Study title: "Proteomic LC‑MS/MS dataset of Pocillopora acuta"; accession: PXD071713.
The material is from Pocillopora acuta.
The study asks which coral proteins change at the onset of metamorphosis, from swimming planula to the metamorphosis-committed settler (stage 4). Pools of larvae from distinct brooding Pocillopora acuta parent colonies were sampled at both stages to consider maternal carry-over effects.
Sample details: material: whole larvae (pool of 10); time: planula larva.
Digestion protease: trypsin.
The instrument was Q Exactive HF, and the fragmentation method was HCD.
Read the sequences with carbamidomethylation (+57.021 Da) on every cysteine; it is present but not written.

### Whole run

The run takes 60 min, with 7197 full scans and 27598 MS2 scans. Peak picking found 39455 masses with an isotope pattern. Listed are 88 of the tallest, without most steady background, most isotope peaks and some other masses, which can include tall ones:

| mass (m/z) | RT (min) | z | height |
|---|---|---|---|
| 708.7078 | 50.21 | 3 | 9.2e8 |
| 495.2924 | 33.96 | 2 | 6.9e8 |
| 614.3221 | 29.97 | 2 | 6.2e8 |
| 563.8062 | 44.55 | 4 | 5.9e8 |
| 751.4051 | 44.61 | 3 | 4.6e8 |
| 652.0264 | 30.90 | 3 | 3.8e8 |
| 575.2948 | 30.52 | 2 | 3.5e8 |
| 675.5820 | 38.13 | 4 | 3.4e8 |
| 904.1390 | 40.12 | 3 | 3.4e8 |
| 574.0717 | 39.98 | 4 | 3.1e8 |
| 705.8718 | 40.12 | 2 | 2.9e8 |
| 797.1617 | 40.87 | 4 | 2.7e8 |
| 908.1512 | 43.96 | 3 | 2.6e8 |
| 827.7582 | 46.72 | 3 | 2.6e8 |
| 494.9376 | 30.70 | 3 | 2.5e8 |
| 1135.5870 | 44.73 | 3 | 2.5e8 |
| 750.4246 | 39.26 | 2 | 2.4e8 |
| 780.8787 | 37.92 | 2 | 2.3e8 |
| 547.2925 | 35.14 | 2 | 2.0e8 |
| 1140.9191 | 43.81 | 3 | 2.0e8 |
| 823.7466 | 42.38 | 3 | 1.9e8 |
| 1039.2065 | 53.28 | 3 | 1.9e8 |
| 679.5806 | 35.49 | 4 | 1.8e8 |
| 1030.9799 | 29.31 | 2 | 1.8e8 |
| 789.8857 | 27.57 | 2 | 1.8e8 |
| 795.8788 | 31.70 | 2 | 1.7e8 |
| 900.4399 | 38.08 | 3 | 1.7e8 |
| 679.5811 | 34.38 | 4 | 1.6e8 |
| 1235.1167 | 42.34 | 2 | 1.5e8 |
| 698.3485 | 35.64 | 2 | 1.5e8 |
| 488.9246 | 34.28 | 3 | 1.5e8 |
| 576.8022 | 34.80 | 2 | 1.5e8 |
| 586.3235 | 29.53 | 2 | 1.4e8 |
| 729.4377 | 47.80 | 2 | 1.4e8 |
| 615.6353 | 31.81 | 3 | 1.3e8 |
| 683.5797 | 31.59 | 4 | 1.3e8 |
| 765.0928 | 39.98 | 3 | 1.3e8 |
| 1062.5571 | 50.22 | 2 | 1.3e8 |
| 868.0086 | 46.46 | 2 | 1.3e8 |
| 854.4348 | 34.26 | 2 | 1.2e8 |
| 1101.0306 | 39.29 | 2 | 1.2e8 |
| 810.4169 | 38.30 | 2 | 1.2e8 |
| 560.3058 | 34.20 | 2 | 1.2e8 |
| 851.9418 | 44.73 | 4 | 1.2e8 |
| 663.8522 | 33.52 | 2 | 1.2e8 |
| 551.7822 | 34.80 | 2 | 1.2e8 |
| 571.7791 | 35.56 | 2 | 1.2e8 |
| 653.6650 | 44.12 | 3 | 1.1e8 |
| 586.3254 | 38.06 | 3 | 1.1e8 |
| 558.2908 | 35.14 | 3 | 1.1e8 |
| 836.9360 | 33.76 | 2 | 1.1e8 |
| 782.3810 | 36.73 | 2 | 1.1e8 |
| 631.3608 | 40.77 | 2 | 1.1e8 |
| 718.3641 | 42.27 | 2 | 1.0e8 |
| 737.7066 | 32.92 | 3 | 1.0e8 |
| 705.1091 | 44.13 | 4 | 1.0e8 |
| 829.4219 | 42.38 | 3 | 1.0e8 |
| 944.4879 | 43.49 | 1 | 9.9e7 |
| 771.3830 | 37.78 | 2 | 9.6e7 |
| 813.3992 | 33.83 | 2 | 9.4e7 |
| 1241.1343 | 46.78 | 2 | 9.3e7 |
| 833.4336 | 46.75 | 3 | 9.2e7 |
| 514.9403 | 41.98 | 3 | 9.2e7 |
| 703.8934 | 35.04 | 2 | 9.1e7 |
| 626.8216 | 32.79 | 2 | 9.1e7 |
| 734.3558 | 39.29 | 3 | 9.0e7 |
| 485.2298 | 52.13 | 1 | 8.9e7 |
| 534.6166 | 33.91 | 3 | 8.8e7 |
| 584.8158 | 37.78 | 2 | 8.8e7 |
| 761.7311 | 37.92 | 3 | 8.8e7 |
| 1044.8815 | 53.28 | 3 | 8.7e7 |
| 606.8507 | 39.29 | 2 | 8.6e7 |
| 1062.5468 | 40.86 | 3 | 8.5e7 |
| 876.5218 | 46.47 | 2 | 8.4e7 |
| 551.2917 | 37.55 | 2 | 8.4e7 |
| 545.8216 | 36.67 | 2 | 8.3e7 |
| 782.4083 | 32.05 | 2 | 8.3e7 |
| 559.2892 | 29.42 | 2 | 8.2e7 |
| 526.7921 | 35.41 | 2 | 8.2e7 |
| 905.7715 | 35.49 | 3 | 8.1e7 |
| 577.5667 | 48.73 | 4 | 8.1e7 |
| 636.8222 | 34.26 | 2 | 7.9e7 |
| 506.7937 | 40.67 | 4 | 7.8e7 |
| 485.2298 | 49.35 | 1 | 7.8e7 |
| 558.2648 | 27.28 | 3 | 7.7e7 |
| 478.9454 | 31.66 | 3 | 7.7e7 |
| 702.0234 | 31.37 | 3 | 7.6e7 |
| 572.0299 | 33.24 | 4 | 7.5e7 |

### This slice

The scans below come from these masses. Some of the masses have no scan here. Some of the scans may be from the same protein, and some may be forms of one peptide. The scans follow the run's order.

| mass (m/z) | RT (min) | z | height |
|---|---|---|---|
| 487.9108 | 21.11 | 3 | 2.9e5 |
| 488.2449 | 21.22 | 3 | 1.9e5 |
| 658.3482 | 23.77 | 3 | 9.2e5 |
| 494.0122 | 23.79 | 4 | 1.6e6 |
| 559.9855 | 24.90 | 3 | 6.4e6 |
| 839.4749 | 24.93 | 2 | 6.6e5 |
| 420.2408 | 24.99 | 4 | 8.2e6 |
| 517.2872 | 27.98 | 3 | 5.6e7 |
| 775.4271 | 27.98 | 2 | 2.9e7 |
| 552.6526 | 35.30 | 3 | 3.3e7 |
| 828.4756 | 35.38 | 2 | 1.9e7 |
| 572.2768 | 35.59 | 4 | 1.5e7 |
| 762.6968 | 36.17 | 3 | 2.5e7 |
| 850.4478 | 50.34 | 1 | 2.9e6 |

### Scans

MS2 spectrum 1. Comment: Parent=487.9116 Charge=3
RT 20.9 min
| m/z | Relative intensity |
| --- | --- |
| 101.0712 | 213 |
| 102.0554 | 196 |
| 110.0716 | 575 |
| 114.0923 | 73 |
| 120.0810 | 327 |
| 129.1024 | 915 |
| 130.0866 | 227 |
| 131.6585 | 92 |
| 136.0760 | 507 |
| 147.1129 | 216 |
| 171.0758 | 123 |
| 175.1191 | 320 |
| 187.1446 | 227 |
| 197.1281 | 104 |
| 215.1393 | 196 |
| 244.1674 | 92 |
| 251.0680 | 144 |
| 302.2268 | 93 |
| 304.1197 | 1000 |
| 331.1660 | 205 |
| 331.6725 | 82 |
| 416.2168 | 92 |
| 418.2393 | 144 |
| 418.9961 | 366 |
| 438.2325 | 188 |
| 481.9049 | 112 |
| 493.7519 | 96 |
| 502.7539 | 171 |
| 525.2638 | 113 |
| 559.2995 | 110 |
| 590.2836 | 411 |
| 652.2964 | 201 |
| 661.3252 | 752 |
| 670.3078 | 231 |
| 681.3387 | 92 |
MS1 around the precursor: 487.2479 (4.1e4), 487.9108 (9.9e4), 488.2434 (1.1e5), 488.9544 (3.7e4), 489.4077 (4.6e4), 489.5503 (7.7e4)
Best candidate: QSELETIAGDKDR
Reliability: near certain, 98%
Source protein: VWFA domain-containing protein (PMEA_00009234, A0AAU9WQ06, Pocillopora meandrina)
Ion assignments: 175.1191 y1 | 418.2393 y3 | 590.2836 y5 | 661.3252 y6 | 331.1660 y6^2 | 438.2325 y8^2 | 502.7539 y9^2 | 559.2995 y10^2 | 416.2168 y11^3 | 493.7519 y9-H2O^2 | 670.3078 b6-H2O | 101.0712 a1 | 481.9049 precursor-H2O^3 | 102.0554 imm. E

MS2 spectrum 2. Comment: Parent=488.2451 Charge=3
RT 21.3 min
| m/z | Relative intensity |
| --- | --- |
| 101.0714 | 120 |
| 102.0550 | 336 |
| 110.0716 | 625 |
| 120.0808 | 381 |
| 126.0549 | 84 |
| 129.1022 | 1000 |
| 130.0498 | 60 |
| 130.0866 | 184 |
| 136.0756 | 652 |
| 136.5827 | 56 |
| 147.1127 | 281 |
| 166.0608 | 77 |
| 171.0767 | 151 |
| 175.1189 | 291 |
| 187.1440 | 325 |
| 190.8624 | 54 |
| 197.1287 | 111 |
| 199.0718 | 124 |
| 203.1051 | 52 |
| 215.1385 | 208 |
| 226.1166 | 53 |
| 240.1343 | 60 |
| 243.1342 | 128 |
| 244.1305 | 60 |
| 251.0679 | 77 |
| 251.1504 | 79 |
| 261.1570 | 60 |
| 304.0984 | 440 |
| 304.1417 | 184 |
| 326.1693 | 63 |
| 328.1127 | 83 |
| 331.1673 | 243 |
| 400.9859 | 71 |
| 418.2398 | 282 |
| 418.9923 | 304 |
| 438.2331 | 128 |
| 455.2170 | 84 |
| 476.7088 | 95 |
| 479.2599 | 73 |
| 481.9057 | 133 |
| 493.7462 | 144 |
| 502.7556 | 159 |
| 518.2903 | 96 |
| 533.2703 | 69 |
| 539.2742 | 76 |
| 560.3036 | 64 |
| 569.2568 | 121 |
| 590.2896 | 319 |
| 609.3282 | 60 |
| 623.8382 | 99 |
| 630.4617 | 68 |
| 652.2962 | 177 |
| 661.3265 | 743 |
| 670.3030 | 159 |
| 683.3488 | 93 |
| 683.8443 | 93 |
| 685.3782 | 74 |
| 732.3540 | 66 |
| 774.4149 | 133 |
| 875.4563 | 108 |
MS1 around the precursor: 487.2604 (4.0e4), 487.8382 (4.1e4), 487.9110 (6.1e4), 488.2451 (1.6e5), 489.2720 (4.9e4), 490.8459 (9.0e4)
Best candidate: QSELETIAGDKDR picked at isotope +1
Reliability: near certain, 99%
Source protein: VWFA domain-containing protein (PMEA_00009234, A0AAU9WQ06, Pocillopora meandrina)
Ion assignments: 175.1189 y1 | 418.2398 y3 | 533.2703 y4 | 590.2896 y5 | 661.3265 y6 | 331.1673 y6^2 | 774.4149 y7 | 875.4563 y8 | 438.2331 y8^2 | 502.7556 y9^2 | 493.7462 y9-H2O^2 | 199.0718 b2-NH3 | 328.1127 b3-NH3 | 569.2568 b5-H2O | 670.3030 b6-H2O | 101.0714 a1 | 481.9057 precursor-H2O^3 | 102.0550 imm. E

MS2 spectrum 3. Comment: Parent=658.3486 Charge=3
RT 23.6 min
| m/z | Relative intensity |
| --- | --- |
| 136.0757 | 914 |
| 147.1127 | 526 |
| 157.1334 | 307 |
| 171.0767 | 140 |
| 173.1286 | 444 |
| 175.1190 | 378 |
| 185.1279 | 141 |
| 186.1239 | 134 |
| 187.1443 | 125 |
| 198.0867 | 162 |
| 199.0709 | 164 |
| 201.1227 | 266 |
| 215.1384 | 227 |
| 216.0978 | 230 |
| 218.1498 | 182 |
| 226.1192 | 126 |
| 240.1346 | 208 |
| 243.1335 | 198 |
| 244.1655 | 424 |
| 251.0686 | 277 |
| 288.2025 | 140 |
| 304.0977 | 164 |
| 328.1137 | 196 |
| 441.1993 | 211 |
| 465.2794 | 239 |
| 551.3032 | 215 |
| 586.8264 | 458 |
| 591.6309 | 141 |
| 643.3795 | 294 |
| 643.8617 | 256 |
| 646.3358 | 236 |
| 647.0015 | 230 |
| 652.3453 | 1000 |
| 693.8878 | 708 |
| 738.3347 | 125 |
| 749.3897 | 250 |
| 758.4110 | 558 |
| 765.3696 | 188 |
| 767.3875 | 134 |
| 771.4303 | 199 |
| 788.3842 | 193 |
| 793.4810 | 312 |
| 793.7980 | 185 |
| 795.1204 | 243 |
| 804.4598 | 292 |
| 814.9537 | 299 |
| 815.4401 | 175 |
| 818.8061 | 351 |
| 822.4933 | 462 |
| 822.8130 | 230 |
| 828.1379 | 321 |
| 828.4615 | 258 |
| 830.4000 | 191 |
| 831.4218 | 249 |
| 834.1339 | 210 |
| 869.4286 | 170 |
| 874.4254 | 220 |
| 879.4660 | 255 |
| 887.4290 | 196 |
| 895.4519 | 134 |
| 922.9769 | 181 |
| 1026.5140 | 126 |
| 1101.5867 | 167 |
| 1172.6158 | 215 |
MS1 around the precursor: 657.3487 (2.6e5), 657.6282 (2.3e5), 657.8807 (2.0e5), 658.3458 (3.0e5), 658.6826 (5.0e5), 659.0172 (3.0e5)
Compared with scan 1, this peptide measures about 511.31 Da heavier. Moved by the same mass, divided by the ion's charge: that scan's y5 to 1101.5867 (y10 here), y6^2 to 586.8264 (y11^2 here), y8^2 to 693.8878 (y13^2 here), y9^2 to 758.4110 (y14^2 here), y10^2 to 814.9537 (y15^2 here).
Best candidate: QSELETIAGDKDRVVNAK
Reliability: near certain, 99%
Source protein: VWFA domain-containing protein (PMEA_00009234, A0AAU9WQ06, Pocillopora meandrina)
Ion assignments: 147.1127 y1 | 218.1498 y2 | 465.2794 y8^2 | 1101.5867 y10 | 551.3032 y10^2 | 586.8264 y11^2 | 693.8878 y13^2 | 758.4110 y14^2 | 814.9537 y15^2 | 879.4660 y16^2 | 922.9769 y17^2 | 216.0978 b2 | 201.1227 y2-NH3 | 198.0867 b2-H2O | 199.0709 b2-NH3 | 328.1137 b3-NH3 | 441.1993 b4-NH3 | 869.4286 b16-H2O^2 | 652.3453 precursor-H2O^3

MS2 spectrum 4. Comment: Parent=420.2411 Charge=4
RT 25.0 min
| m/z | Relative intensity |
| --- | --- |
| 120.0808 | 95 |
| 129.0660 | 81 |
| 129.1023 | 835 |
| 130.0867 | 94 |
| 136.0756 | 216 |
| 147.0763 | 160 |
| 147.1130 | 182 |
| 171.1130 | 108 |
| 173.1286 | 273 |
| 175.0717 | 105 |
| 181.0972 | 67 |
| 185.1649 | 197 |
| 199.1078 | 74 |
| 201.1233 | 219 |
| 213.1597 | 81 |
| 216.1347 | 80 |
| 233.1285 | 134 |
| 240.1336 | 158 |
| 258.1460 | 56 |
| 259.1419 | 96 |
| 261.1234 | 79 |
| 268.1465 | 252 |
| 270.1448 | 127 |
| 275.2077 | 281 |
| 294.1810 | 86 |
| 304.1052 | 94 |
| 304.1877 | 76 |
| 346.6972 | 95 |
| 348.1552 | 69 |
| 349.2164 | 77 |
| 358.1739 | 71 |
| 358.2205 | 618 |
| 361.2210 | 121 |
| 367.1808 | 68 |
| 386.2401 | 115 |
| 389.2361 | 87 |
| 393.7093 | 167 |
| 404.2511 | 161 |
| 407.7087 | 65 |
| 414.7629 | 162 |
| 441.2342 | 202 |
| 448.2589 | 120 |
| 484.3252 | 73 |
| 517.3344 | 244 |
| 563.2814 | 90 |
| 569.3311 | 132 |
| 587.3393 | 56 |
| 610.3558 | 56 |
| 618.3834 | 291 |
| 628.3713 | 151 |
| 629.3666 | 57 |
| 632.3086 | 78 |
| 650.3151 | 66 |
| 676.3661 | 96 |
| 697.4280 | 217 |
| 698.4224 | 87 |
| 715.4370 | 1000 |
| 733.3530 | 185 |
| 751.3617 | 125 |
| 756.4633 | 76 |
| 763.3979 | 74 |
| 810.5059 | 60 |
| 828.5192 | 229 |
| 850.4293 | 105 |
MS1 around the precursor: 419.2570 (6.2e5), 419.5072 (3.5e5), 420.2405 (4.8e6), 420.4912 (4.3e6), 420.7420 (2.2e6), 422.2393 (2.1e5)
Best candidate: SSKPYSTVLPTLEKK
Reliability: near certain, 99%
Source protein: VWFA domain-containing protein (PMEA_00009234, A0AAU9WQ06, Pocillopora meandrina)
Ion assignments: 147.1130 y1 | 275.2077 y2 | 404.2511 y3 | 517.3344 y4 | 618.3834 y5 | 715.4370 y6 | 358.2205 y6^2 | 828.5192 y7 | 414.7629 y7^2 | 175.0717 b2 | 563.2814 b5 | 650.3151 b6 | 751.3617 b7 | 850.4293 b8 | 129.1023 y1-H2O | 130.0867 y1-NH3 | 386.2401 y3-H2O | 697.4280 y6-H2O | 349.2164 y6-H2O^2 | 810.5059 y7-H2O | 632.3086 b6-H2O | 733.3530 b7-H2O | 367.1808 b7-H2O^2 | 147.0763 a2 | 171.1130 int PT-CO | 173.1286 int TV-CO | 181.0972 int PT-H2O | 185.1649 int VL-CO | 199.1078 int PT | 201.1233 int TV | 213.1597 int VL | 216.1347 int SK | 233.1285 int PY-CO | 240.1336 int EK-H2O | 258.1460 int EK | 261.1234 int PY | 348.1552 int PYS | 441.2342 int PTLE | 569.3311 int PTLEK | 136.0756 imm. Y

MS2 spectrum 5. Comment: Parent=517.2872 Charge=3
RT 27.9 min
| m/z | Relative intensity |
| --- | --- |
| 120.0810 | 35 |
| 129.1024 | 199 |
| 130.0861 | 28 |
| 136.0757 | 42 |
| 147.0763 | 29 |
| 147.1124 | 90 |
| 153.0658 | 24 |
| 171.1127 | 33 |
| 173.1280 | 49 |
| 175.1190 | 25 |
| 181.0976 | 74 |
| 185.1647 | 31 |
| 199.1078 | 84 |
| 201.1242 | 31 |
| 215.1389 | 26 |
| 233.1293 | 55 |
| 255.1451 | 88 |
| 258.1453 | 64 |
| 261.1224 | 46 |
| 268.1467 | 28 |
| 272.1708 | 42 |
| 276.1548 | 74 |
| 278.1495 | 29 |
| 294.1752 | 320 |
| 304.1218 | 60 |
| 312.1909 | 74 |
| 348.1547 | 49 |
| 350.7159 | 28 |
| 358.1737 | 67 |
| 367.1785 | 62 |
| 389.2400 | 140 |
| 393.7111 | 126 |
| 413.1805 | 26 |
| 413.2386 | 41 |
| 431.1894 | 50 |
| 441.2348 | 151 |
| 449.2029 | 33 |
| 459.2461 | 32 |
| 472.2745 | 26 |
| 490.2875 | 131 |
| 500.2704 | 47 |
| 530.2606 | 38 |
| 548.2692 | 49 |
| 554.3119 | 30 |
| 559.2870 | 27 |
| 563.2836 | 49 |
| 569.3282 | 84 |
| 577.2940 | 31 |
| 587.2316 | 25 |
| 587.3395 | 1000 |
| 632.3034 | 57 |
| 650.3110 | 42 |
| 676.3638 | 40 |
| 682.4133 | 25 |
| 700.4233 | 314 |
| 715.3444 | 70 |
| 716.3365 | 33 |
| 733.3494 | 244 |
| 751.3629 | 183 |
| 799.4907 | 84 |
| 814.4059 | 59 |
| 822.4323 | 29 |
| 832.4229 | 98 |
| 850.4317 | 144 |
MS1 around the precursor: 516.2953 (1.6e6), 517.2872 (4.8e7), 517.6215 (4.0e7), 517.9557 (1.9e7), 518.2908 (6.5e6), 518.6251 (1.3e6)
Relative to scan 4, this peptide measures about 128.10 Da lighter. Recurring here: that scan's b5, b6, b7, b8 and y1. Shifted by that mass, divided by the ion's charge: scan 4's y3 to 276.1548 (y2 here), y4 to 389.2400 (y3 here), y5 to 490.2875 (y4 here), y6 to 587.3395 (y5 here), y6^2 to 294.1752 (y5^2 here).
Best candidate: SSKPYSTVLPTLEK
Reliability: near certain, 99%
Source protein: VWFA domain-containing protein (PMEA_00009234, A0AAU9WQ06, Pocillopora meandrina)
Ion assignments: 147.1124 y1 | 276.1548 y2 | 389.2400 y3 | 490.2875 y4 | 587.3395 y5 | 294.1752 y5^2 | 700.4233 y6 | 350.7159 y6^2 | 799.4907 y7 | 563.2836 b5 | 650.3110 b6 | 751.3629 b7 | 850.4317 b8 | 129.1024 y1-H2O | 130.0861 y1-NH3 | 258.1453 y2-H2O | 472.2745 y4-H2O | 569.3282 y5-H2O | 682.4133 y6-H2O | 632.3034 b6-H2O | 733.3494 b7-H2O | 367.1785 b7-H2O^2 | 832.4229 b8-H2O | 147.0763 a2 | 822.4323 a8 | 171.1127 int PT-CO | 173.1280 int TV-CO | 181.0976 int PT-H2O | 199.1078 int PT | 201.1242 int TV | 215.1389 int TL | 233.1293 int PY-CO | 261.1224 int PY | 312.1909 int LPT | 348.1547 int PYS | 441.2348 int PTLE | 449.2029 int PYST | 548.2692 int PYSTV | 136.0757 imm. Y

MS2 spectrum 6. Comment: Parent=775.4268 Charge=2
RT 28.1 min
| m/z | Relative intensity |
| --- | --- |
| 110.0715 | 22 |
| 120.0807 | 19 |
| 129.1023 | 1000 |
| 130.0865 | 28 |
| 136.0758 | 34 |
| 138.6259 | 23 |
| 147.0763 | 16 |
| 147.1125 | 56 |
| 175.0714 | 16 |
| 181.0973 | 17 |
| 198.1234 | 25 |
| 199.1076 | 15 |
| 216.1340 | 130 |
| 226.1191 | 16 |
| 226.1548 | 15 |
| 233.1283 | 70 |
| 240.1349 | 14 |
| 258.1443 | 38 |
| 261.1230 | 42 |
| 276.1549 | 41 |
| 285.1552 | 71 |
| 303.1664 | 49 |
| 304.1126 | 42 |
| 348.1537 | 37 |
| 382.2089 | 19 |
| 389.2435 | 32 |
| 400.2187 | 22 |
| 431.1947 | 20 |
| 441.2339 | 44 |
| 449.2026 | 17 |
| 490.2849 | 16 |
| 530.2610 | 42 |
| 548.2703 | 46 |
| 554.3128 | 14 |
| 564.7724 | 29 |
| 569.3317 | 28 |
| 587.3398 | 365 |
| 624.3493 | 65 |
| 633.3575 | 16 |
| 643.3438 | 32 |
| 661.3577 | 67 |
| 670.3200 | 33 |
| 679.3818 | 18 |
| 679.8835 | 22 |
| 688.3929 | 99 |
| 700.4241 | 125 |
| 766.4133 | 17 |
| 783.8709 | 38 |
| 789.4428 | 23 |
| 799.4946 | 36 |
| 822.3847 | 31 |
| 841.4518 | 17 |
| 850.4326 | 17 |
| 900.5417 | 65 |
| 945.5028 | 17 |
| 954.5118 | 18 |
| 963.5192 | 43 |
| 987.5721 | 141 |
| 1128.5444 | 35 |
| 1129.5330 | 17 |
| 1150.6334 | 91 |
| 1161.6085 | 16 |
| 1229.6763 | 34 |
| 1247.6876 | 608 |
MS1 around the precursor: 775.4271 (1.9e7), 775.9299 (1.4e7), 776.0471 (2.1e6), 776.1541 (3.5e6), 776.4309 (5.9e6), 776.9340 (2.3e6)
The same neutral mass as scan 5, in a different charge state and at about the same time. Shared peaks include scan 5's b8, y1, y2, y3, y4, y5, y6 and y7.
Best candidate: SSKPYSTVLPTLEK
Reliability: near certain, 99%
Source protein: VWFA domain-containing protein (PMEA_00009234, A0AAU9WQ06, Pocillopora meandrina)
Ion assignments: 147.1125 y1 | 276.1549 y2 | 389.2435 y3 | 490.2849 y4 | 587.3398 y5 | 700.4241 y6 | 799.4946 y7 | 900.5417 y8 | 987.5721 y9 | 1150.6334 y10 | 1247.6876 y11 | 624.3493 y11^2 | 688.3929 y12^2 | 175.0714 b2 | 303.1664 b3 | 400.2187 b4 | 850.4326 b8 | 963.5192 b9 | 1161.6085 b11 | 129.1023 y1-H2O | 130.0865 y1-NH3 | 258.1443 y2-H2O | 569.3317 y5-H2O | 1229.6763 y11-H2O | 679.3818 y12-H2O^2 | 679.8835 y12-NH3^2 | 285.1552 b3-H2O | 382.2089 b4-H2O | 945.5028 b9-H2O | 147.0763 a2 | 766.4133 precursor-H2O^2 | 181.0973 int PT-H2O | 198.1234 int SK-H2O | 199.1076 int PT | 216.1340 int SK | 226.1548 int KP | 233.1283 int PY-CO | 261.1230 int PY | 348.1537 int PYS | 441.2339 int PTLE | 449.2026 int PYST | 548.2703 int PYSTV | 661.3577 int PYSTVL | 136.0758 imm. Y

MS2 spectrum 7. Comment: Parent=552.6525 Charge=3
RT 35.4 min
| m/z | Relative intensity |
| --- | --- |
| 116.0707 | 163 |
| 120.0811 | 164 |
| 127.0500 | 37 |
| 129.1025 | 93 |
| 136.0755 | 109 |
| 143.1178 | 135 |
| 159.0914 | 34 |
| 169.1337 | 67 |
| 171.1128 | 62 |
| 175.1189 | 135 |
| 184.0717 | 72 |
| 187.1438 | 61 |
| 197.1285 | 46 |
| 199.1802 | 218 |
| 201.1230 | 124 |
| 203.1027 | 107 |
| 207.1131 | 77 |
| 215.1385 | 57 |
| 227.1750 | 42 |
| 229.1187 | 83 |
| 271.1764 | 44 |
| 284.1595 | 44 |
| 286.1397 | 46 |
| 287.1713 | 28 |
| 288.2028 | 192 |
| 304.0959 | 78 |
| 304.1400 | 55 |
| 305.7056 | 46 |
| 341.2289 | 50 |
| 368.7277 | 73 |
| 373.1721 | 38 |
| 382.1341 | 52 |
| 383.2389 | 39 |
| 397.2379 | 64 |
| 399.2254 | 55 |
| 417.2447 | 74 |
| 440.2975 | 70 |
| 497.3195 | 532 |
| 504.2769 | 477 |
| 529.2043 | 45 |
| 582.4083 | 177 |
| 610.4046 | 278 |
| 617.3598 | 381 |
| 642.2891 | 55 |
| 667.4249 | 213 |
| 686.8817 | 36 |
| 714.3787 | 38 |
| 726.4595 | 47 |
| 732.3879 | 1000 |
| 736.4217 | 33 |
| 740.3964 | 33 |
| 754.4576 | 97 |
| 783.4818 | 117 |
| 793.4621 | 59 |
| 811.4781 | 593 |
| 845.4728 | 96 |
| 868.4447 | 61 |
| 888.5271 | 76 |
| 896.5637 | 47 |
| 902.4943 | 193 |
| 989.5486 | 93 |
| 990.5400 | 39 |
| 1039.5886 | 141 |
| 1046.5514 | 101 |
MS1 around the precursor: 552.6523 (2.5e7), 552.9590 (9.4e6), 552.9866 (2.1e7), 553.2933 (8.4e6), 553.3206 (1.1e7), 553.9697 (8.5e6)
Best candidate: RIAVGIGSGIDISELR
Reliability: near certain, 99%
Source protein: VWFA domain-containing protein (PMEA_00009234, A0AAU9WQ06, Pocillopora meandrina)
Ion assignments: 175.1189 y1 | 288.2028 y2 | 417.2447 y3 | 504.2769 y4 | 617.3598 y5 | 732.3879 y6 | 845.4728 y7 | 902.4943 y8 | 1046.5514 y10 | 341.2289 b3 | 440.2975 b4 | 497.3195 b5 | 610.4046 b6 | 305.7056 b6^2 | 667.4249 b7 | 754.4576 b8 | 811.4781 b9 | 1039.5886 b11 | 271.1764 y2-NH3 | 714.3787 y6-H2O | 368.7277 b8-H2O^2 | 793.4621 b9-H2O | 397.2379 b9-H2O^2 | 582.4083 a6 | 726.4595 a8 | 783.4818 a9 | 143.1178 int AV-CO | 171.1128 int AV | 201.1230 int IS | 229.1187 int ID | 286.1397 int GID | 373.1721 int SGID | 399.2254 int GIDI

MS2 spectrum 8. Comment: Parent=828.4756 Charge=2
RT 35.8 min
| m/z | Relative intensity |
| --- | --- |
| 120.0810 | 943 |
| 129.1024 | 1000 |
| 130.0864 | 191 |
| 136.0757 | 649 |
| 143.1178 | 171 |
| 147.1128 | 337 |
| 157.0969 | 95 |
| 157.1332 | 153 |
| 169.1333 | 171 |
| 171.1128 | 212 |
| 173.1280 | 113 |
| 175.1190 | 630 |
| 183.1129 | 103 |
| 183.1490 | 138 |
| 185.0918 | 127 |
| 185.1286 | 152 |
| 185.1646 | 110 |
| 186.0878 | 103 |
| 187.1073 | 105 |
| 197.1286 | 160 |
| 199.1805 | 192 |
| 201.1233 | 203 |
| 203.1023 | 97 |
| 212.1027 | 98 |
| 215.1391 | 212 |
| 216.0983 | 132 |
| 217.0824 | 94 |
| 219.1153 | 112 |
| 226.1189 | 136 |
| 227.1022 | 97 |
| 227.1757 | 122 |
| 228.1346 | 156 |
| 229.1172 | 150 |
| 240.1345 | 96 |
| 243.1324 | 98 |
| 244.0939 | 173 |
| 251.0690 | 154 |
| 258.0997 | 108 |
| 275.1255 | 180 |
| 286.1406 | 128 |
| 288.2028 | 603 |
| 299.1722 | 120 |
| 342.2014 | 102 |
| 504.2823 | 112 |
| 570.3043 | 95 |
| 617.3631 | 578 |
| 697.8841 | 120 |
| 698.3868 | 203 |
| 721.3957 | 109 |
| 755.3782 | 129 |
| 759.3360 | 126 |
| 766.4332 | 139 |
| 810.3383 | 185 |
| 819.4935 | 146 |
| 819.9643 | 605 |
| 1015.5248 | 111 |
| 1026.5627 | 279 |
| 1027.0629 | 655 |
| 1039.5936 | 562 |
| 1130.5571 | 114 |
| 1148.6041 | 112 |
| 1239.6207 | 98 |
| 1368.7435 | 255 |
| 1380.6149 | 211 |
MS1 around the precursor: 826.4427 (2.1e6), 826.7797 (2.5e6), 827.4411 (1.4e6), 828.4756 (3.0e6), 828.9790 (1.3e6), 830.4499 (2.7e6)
Same neutral mass as scan 7, at another charge and at about the same time. Shared peaks include scan 7's b11, y1, y2, y4 and y5.
Best candidate: RIAVGIGSGIDISELR
Reliability: very likely, 90%
Source protein: VWFA domain-containing protein (PMEA_00009234, A0AAU9WQ06, Pocillopora meandrina)
Ion assignments: 175.1190 y1 | 288.2028 y2 | 504.2823 y4 | 617.3631 y5 | 1039.5936 b11 | 1368.7435 b14 | 819.9643 precursor-NH3^2 | 228.1346 int AVG | 286.1406 int GID | 342.2014 int IDI

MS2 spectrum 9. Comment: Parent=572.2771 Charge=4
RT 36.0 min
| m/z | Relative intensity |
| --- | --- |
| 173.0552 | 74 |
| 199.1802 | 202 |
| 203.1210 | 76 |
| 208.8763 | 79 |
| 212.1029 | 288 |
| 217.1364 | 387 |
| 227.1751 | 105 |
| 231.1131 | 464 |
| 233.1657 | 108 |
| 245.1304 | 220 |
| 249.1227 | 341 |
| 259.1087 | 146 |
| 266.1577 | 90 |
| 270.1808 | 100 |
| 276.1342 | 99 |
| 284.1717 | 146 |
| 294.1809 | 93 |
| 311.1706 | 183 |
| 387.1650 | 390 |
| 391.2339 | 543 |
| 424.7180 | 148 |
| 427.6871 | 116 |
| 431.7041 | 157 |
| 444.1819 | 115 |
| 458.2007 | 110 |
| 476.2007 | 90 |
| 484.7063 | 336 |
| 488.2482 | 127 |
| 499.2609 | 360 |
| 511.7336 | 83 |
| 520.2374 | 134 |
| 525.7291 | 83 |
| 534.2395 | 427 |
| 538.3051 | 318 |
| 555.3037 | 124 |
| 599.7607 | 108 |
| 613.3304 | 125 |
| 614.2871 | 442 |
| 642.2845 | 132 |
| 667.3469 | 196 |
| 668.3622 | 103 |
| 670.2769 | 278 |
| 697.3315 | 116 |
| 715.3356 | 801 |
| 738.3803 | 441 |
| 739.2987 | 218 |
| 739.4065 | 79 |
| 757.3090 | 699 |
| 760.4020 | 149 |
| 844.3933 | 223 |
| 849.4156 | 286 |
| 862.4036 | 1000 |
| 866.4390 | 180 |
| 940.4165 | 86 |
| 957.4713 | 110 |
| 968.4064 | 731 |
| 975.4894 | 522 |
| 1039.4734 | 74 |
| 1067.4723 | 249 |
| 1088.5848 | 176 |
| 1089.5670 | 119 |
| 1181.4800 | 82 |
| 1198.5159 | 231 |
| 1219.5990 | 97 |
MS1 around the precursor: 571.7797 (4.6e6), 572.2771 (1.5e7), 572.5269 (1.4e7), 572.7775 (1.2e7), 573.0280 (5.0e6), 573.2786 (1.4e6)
Best candidate: N[Deamidated]GDRPESPNVMIIFTDGGTHK
Reliability: very likely, 95%
Source protein: VWFA domain-containing protein (PMEA_00009234, A0AAU9WQ06, Pocillopora meandrina)
Ion assignments: 284.1717 y2 | 499.2609 y5 | 614.2871 y6 | 715.3356 y7 | 862.4036 y8 | 431.7041 y8^2 | 975.4894 y9 | 488.2482 y9^2 | 173.0552 b2 | 444.1819 b4 | 670.2769 b6 | 757.3090 b7 | 427.6871 b8^2 | 968.4064 b9 | 484.7063 b9^2 | 1067.4723 b10 | 534.2395 b10^2 | 1198.5159 b11 | 599.7607 b11^2 | 697.3315 y7-H2O | 844.3933 y8-H2O | 957.4713 y9-H2O | 739.2987 b7-H2O | 525.7291 b10-NH3^2 | 1181.4800 b11-NH3 | 642.2845 a6 | 940.4165 a9 | 1039.4734 a10 | 199.1802 int II-CO | 212.1029 int PN | 217.1364 int MI-CO | 227.1751 int II | 231.1131 int FT-H2O | 245.1304 int MI | 249.1227 int FT | 311.1706 int PNV

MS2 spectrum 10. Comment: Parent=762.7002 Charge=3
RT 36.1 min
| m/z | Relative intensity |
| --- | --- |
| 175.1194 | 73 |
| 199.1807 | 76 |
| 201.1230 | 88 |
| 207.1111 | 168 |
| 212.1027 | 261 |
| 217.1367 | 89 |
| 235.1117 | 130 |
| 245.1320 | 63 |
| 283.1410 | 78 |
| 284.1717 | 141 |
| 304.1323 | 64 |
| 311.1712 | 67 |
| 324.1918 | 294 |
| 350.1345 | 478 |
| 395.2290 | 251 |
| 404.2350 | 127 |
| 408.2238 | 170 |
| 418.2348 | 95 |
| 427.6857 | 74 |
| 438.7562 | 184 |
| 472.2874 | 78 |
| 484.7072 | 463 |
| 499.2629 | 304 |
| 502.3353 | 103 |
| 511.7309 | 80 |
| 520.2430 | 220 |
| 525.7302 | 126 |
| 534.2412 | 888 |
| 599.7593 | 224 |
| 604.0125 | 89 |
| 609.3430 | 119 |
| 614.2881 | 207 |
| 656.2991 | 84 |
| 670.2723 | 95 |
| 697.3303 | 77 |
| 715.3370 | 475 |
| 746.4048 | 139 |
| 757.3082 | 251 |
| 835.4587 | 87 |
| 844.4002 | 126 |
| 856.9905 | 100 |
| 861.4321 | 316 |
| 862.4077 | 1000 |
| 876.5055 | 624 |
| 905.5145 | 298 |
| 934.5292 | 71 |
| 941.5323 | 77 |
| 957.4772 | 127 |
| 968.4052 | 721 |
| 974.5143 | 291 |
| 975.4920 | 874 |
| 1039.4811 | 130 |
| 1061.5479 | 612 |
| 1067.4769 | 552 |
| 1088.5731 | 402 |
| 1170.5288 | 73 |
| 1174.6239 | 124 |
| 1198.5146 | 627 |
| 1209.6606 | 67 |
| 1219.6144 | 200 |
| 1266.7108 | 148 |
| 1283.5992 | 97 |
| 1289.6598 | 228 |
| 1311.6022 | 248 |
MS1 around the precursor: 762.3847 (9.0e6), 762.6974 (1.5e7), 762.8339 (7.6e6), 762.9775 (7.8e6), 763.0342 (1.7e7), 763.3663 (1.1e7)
The same neutral mass as scan 9, at another charge and at about the same time. The peaks in common include that scan's b11, b11^2, y2, y5, y6, y7, y8 and y9.
Best candidate: N[Deamidated]GDRPESPNVMIIFTDGGTHK
Reliability: very likely, 95%
Source protein: VWFA domain-containing protein (PMEA_00009234, A0AAU9WQ06, Pocillopora meandrina)
Ion assignments: 284.1717 y2 | 499.2629 y5 | 614.2881 y6 | 715.3370 y7 | 862.4077 y8 | 975.4920 y9 | 1088.5731 y10 | 1219.6144 y11 | 670.2723 b6 | 757.3082 b7 | 427.6857 b8^2 | 968.4052 b9 | 484.7072 b9^2 | 1067.4769 b10 | 534.2412 b10^2 | 1198.5146 b11 | 599.7593 b11^2 | 1311.6022 b12 | 656.2991 b12^2 | 697.3303 y7-H2O | 844.4002 y8-H2O | 957.4772 y9-H2O | 525.7302 b10-NH3^2 | 1039.4811 a10 | 1170.5288 a11 | 1283.5992 a12 | 212.1027 int PN | 217.1367 int MI-CO | 245.1320 int MI | 311.1712 int PNV

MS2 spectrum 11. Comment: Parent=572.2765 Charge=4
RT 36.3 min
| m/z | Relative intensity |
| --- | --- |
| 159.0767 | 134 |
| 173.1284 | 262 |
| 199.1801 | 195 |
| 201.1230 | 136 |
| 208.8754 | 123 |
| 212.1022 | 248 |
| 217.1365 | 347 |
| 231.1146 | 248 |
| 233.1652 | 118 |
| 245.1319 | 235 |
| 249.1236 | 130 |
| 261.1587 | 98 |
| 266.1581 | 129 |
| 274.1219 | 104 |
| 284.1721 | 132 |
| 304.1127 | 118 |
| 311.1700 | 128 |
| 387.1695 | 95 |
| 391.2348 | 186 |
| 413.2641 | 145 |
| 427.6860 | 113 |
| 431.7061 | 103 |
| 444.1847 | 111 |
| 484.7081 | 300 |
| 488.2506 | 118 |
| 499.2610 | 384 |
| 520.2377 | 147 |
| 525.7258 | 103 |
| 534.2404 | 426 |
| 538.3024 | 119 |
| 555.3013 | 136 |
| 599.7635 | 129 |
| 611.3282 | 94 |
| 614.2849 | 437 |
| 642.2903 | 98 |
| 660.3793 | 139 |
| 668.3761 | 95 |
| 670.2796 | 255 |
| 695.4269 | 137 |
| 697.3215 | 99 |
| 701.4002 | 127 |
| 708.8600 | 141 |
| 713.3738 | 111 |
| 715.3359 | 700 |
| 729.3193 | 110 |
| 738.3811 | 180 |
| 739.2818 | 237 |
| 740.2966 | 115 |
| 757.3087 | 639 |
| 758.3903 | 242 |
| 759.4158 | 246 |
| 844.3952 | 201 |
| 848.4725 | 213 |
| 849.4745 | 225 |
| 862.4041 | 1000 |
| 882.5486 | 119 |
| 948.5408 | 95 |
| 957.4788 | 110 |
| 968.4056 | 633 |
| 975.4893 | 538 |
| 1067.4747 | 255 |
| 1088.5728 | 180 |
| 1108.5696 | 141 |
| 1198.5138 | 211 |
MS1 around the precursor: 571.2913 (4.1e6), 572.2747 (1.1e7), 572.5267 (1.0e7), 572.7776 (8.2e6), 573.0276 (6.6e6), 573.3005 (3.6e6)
Same neutral mass as scan 10, at another charge and at about the same time. Recurring here: that scan's b11^2, y2, y5, y6, y7, y8, y9 and y10.
Best candidate: N[Deamidated]GDRPESPNVMIIFTDGGTHK
Reliability: very likely, 95%
Source protein: VWFA domain-containing protein (PMEA_00009234, A0AAU9WQ06, Pocillopora meandrina)
Ion assignments: 284.1721 y2 | 499.2610 y5 | 614.2849 y6 | 715.3359 y7 | 862.4041 y8 | 431.7061 y8^2 | 975.4893 y9 | 488.2506 y9^2 | 1088.5728 y10 | 444.1847 b4 | 670.2796 b6 | 757.3087 b7 | 427.6860 b8^2 | 968.4056 b9 | 484.7081 b9^2 | 1067.4747 b10 | 534.2404 b10^2 | 1198.5138 b11 | 599.7635 b11^2 | 697.3215 y7-H2O | 844.3952 y8-H2O | 957.4788 y9-H2O | 525.7258 b10-NH3^2 | 729.3193 a7 | 159.0767 int GT | 212.1022 int PN | 217.1365 int MI-CO | 231.1146 int VM | 233.1652 int IF-CO | 245.1319 int MI | 249.1236 int FT | 261.1587 int IF | 311.1700 int PNV | 668.3761 int PNVMII

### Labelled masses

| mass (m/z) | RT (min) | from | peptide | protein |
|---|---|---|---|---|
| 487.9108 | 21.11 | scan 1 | QSELETIAGDKDR | VWFA domain-containing protein (A0AAU9WQ06) |
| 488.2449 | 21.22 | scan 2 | QSELETIAGDKDR picked at isotope +1 | VWFA domain-containing protein (A0AAU9WQ06) |
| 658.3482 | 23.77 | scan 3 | QSELETIAGDKDRVVNAK | VWFA domain-containing protein (A0AAU9WQ06) |
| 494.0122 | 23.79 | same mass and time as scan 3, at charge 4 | QSELETIAGDKDRVVNAK | VWFA domain-containing protein (A0AAU9WQ06) |
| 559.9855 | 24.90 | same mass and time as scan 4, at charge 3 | SSKPYSTVLPTLEKK | VWFA domain-containing protein (A0AAU9WQ06) |
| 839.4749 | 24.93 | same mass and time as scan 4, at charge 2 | SSKPYSTVLPTLEKK | VWFA domain-containing protein (A0AAU9WQ06) |
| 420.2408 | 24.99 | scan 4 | SSKPYSTVLPTLEKK | VWFA domain-containing protein (A0AAU9WQ06) |
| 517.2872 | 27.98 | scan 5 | SSKPYSTVLPTLEK | VWFA domain-containing protein (A0AAU9WQ06) |
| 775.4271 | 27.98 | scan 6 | SSKPYSTVLPTLEK | VWFA domain-containing protein (A0AAU9WQ06) |
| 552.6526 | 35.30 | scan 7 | RIAVGIGSGIDISELR | VWFA domain-containing protein (A0AAU9WQ06) |
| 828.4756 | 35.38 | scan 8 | RIAVGIGSGIDISELR | VWFA domain-containing protein (A0AAU9WQ06) |
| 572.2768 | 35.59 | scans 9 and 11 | N[Deamidated]GDRPESPNVMIIFTDGGTHK | VWFA domain-containing protein (A0AAU9WQ06) |
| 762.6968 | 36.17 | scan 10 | N[Deamidated]GDRPESPNVMIIFTDGGTHK | VWFA domain-containing protein (A0AAU9WQ06) |
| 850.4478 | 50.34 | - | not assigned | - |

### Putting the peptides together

- Scans 1, 2, 3, 4, 5, 6, 7, 8, 9, 10 and 11: 6 peptides of VWFA domain-containing protein (PMEA_00009234, A0AAU9WQ06, Pocillopora meandrina). These scans cover residues 122-157, 172-189 and 763-778 of its 1151 residues.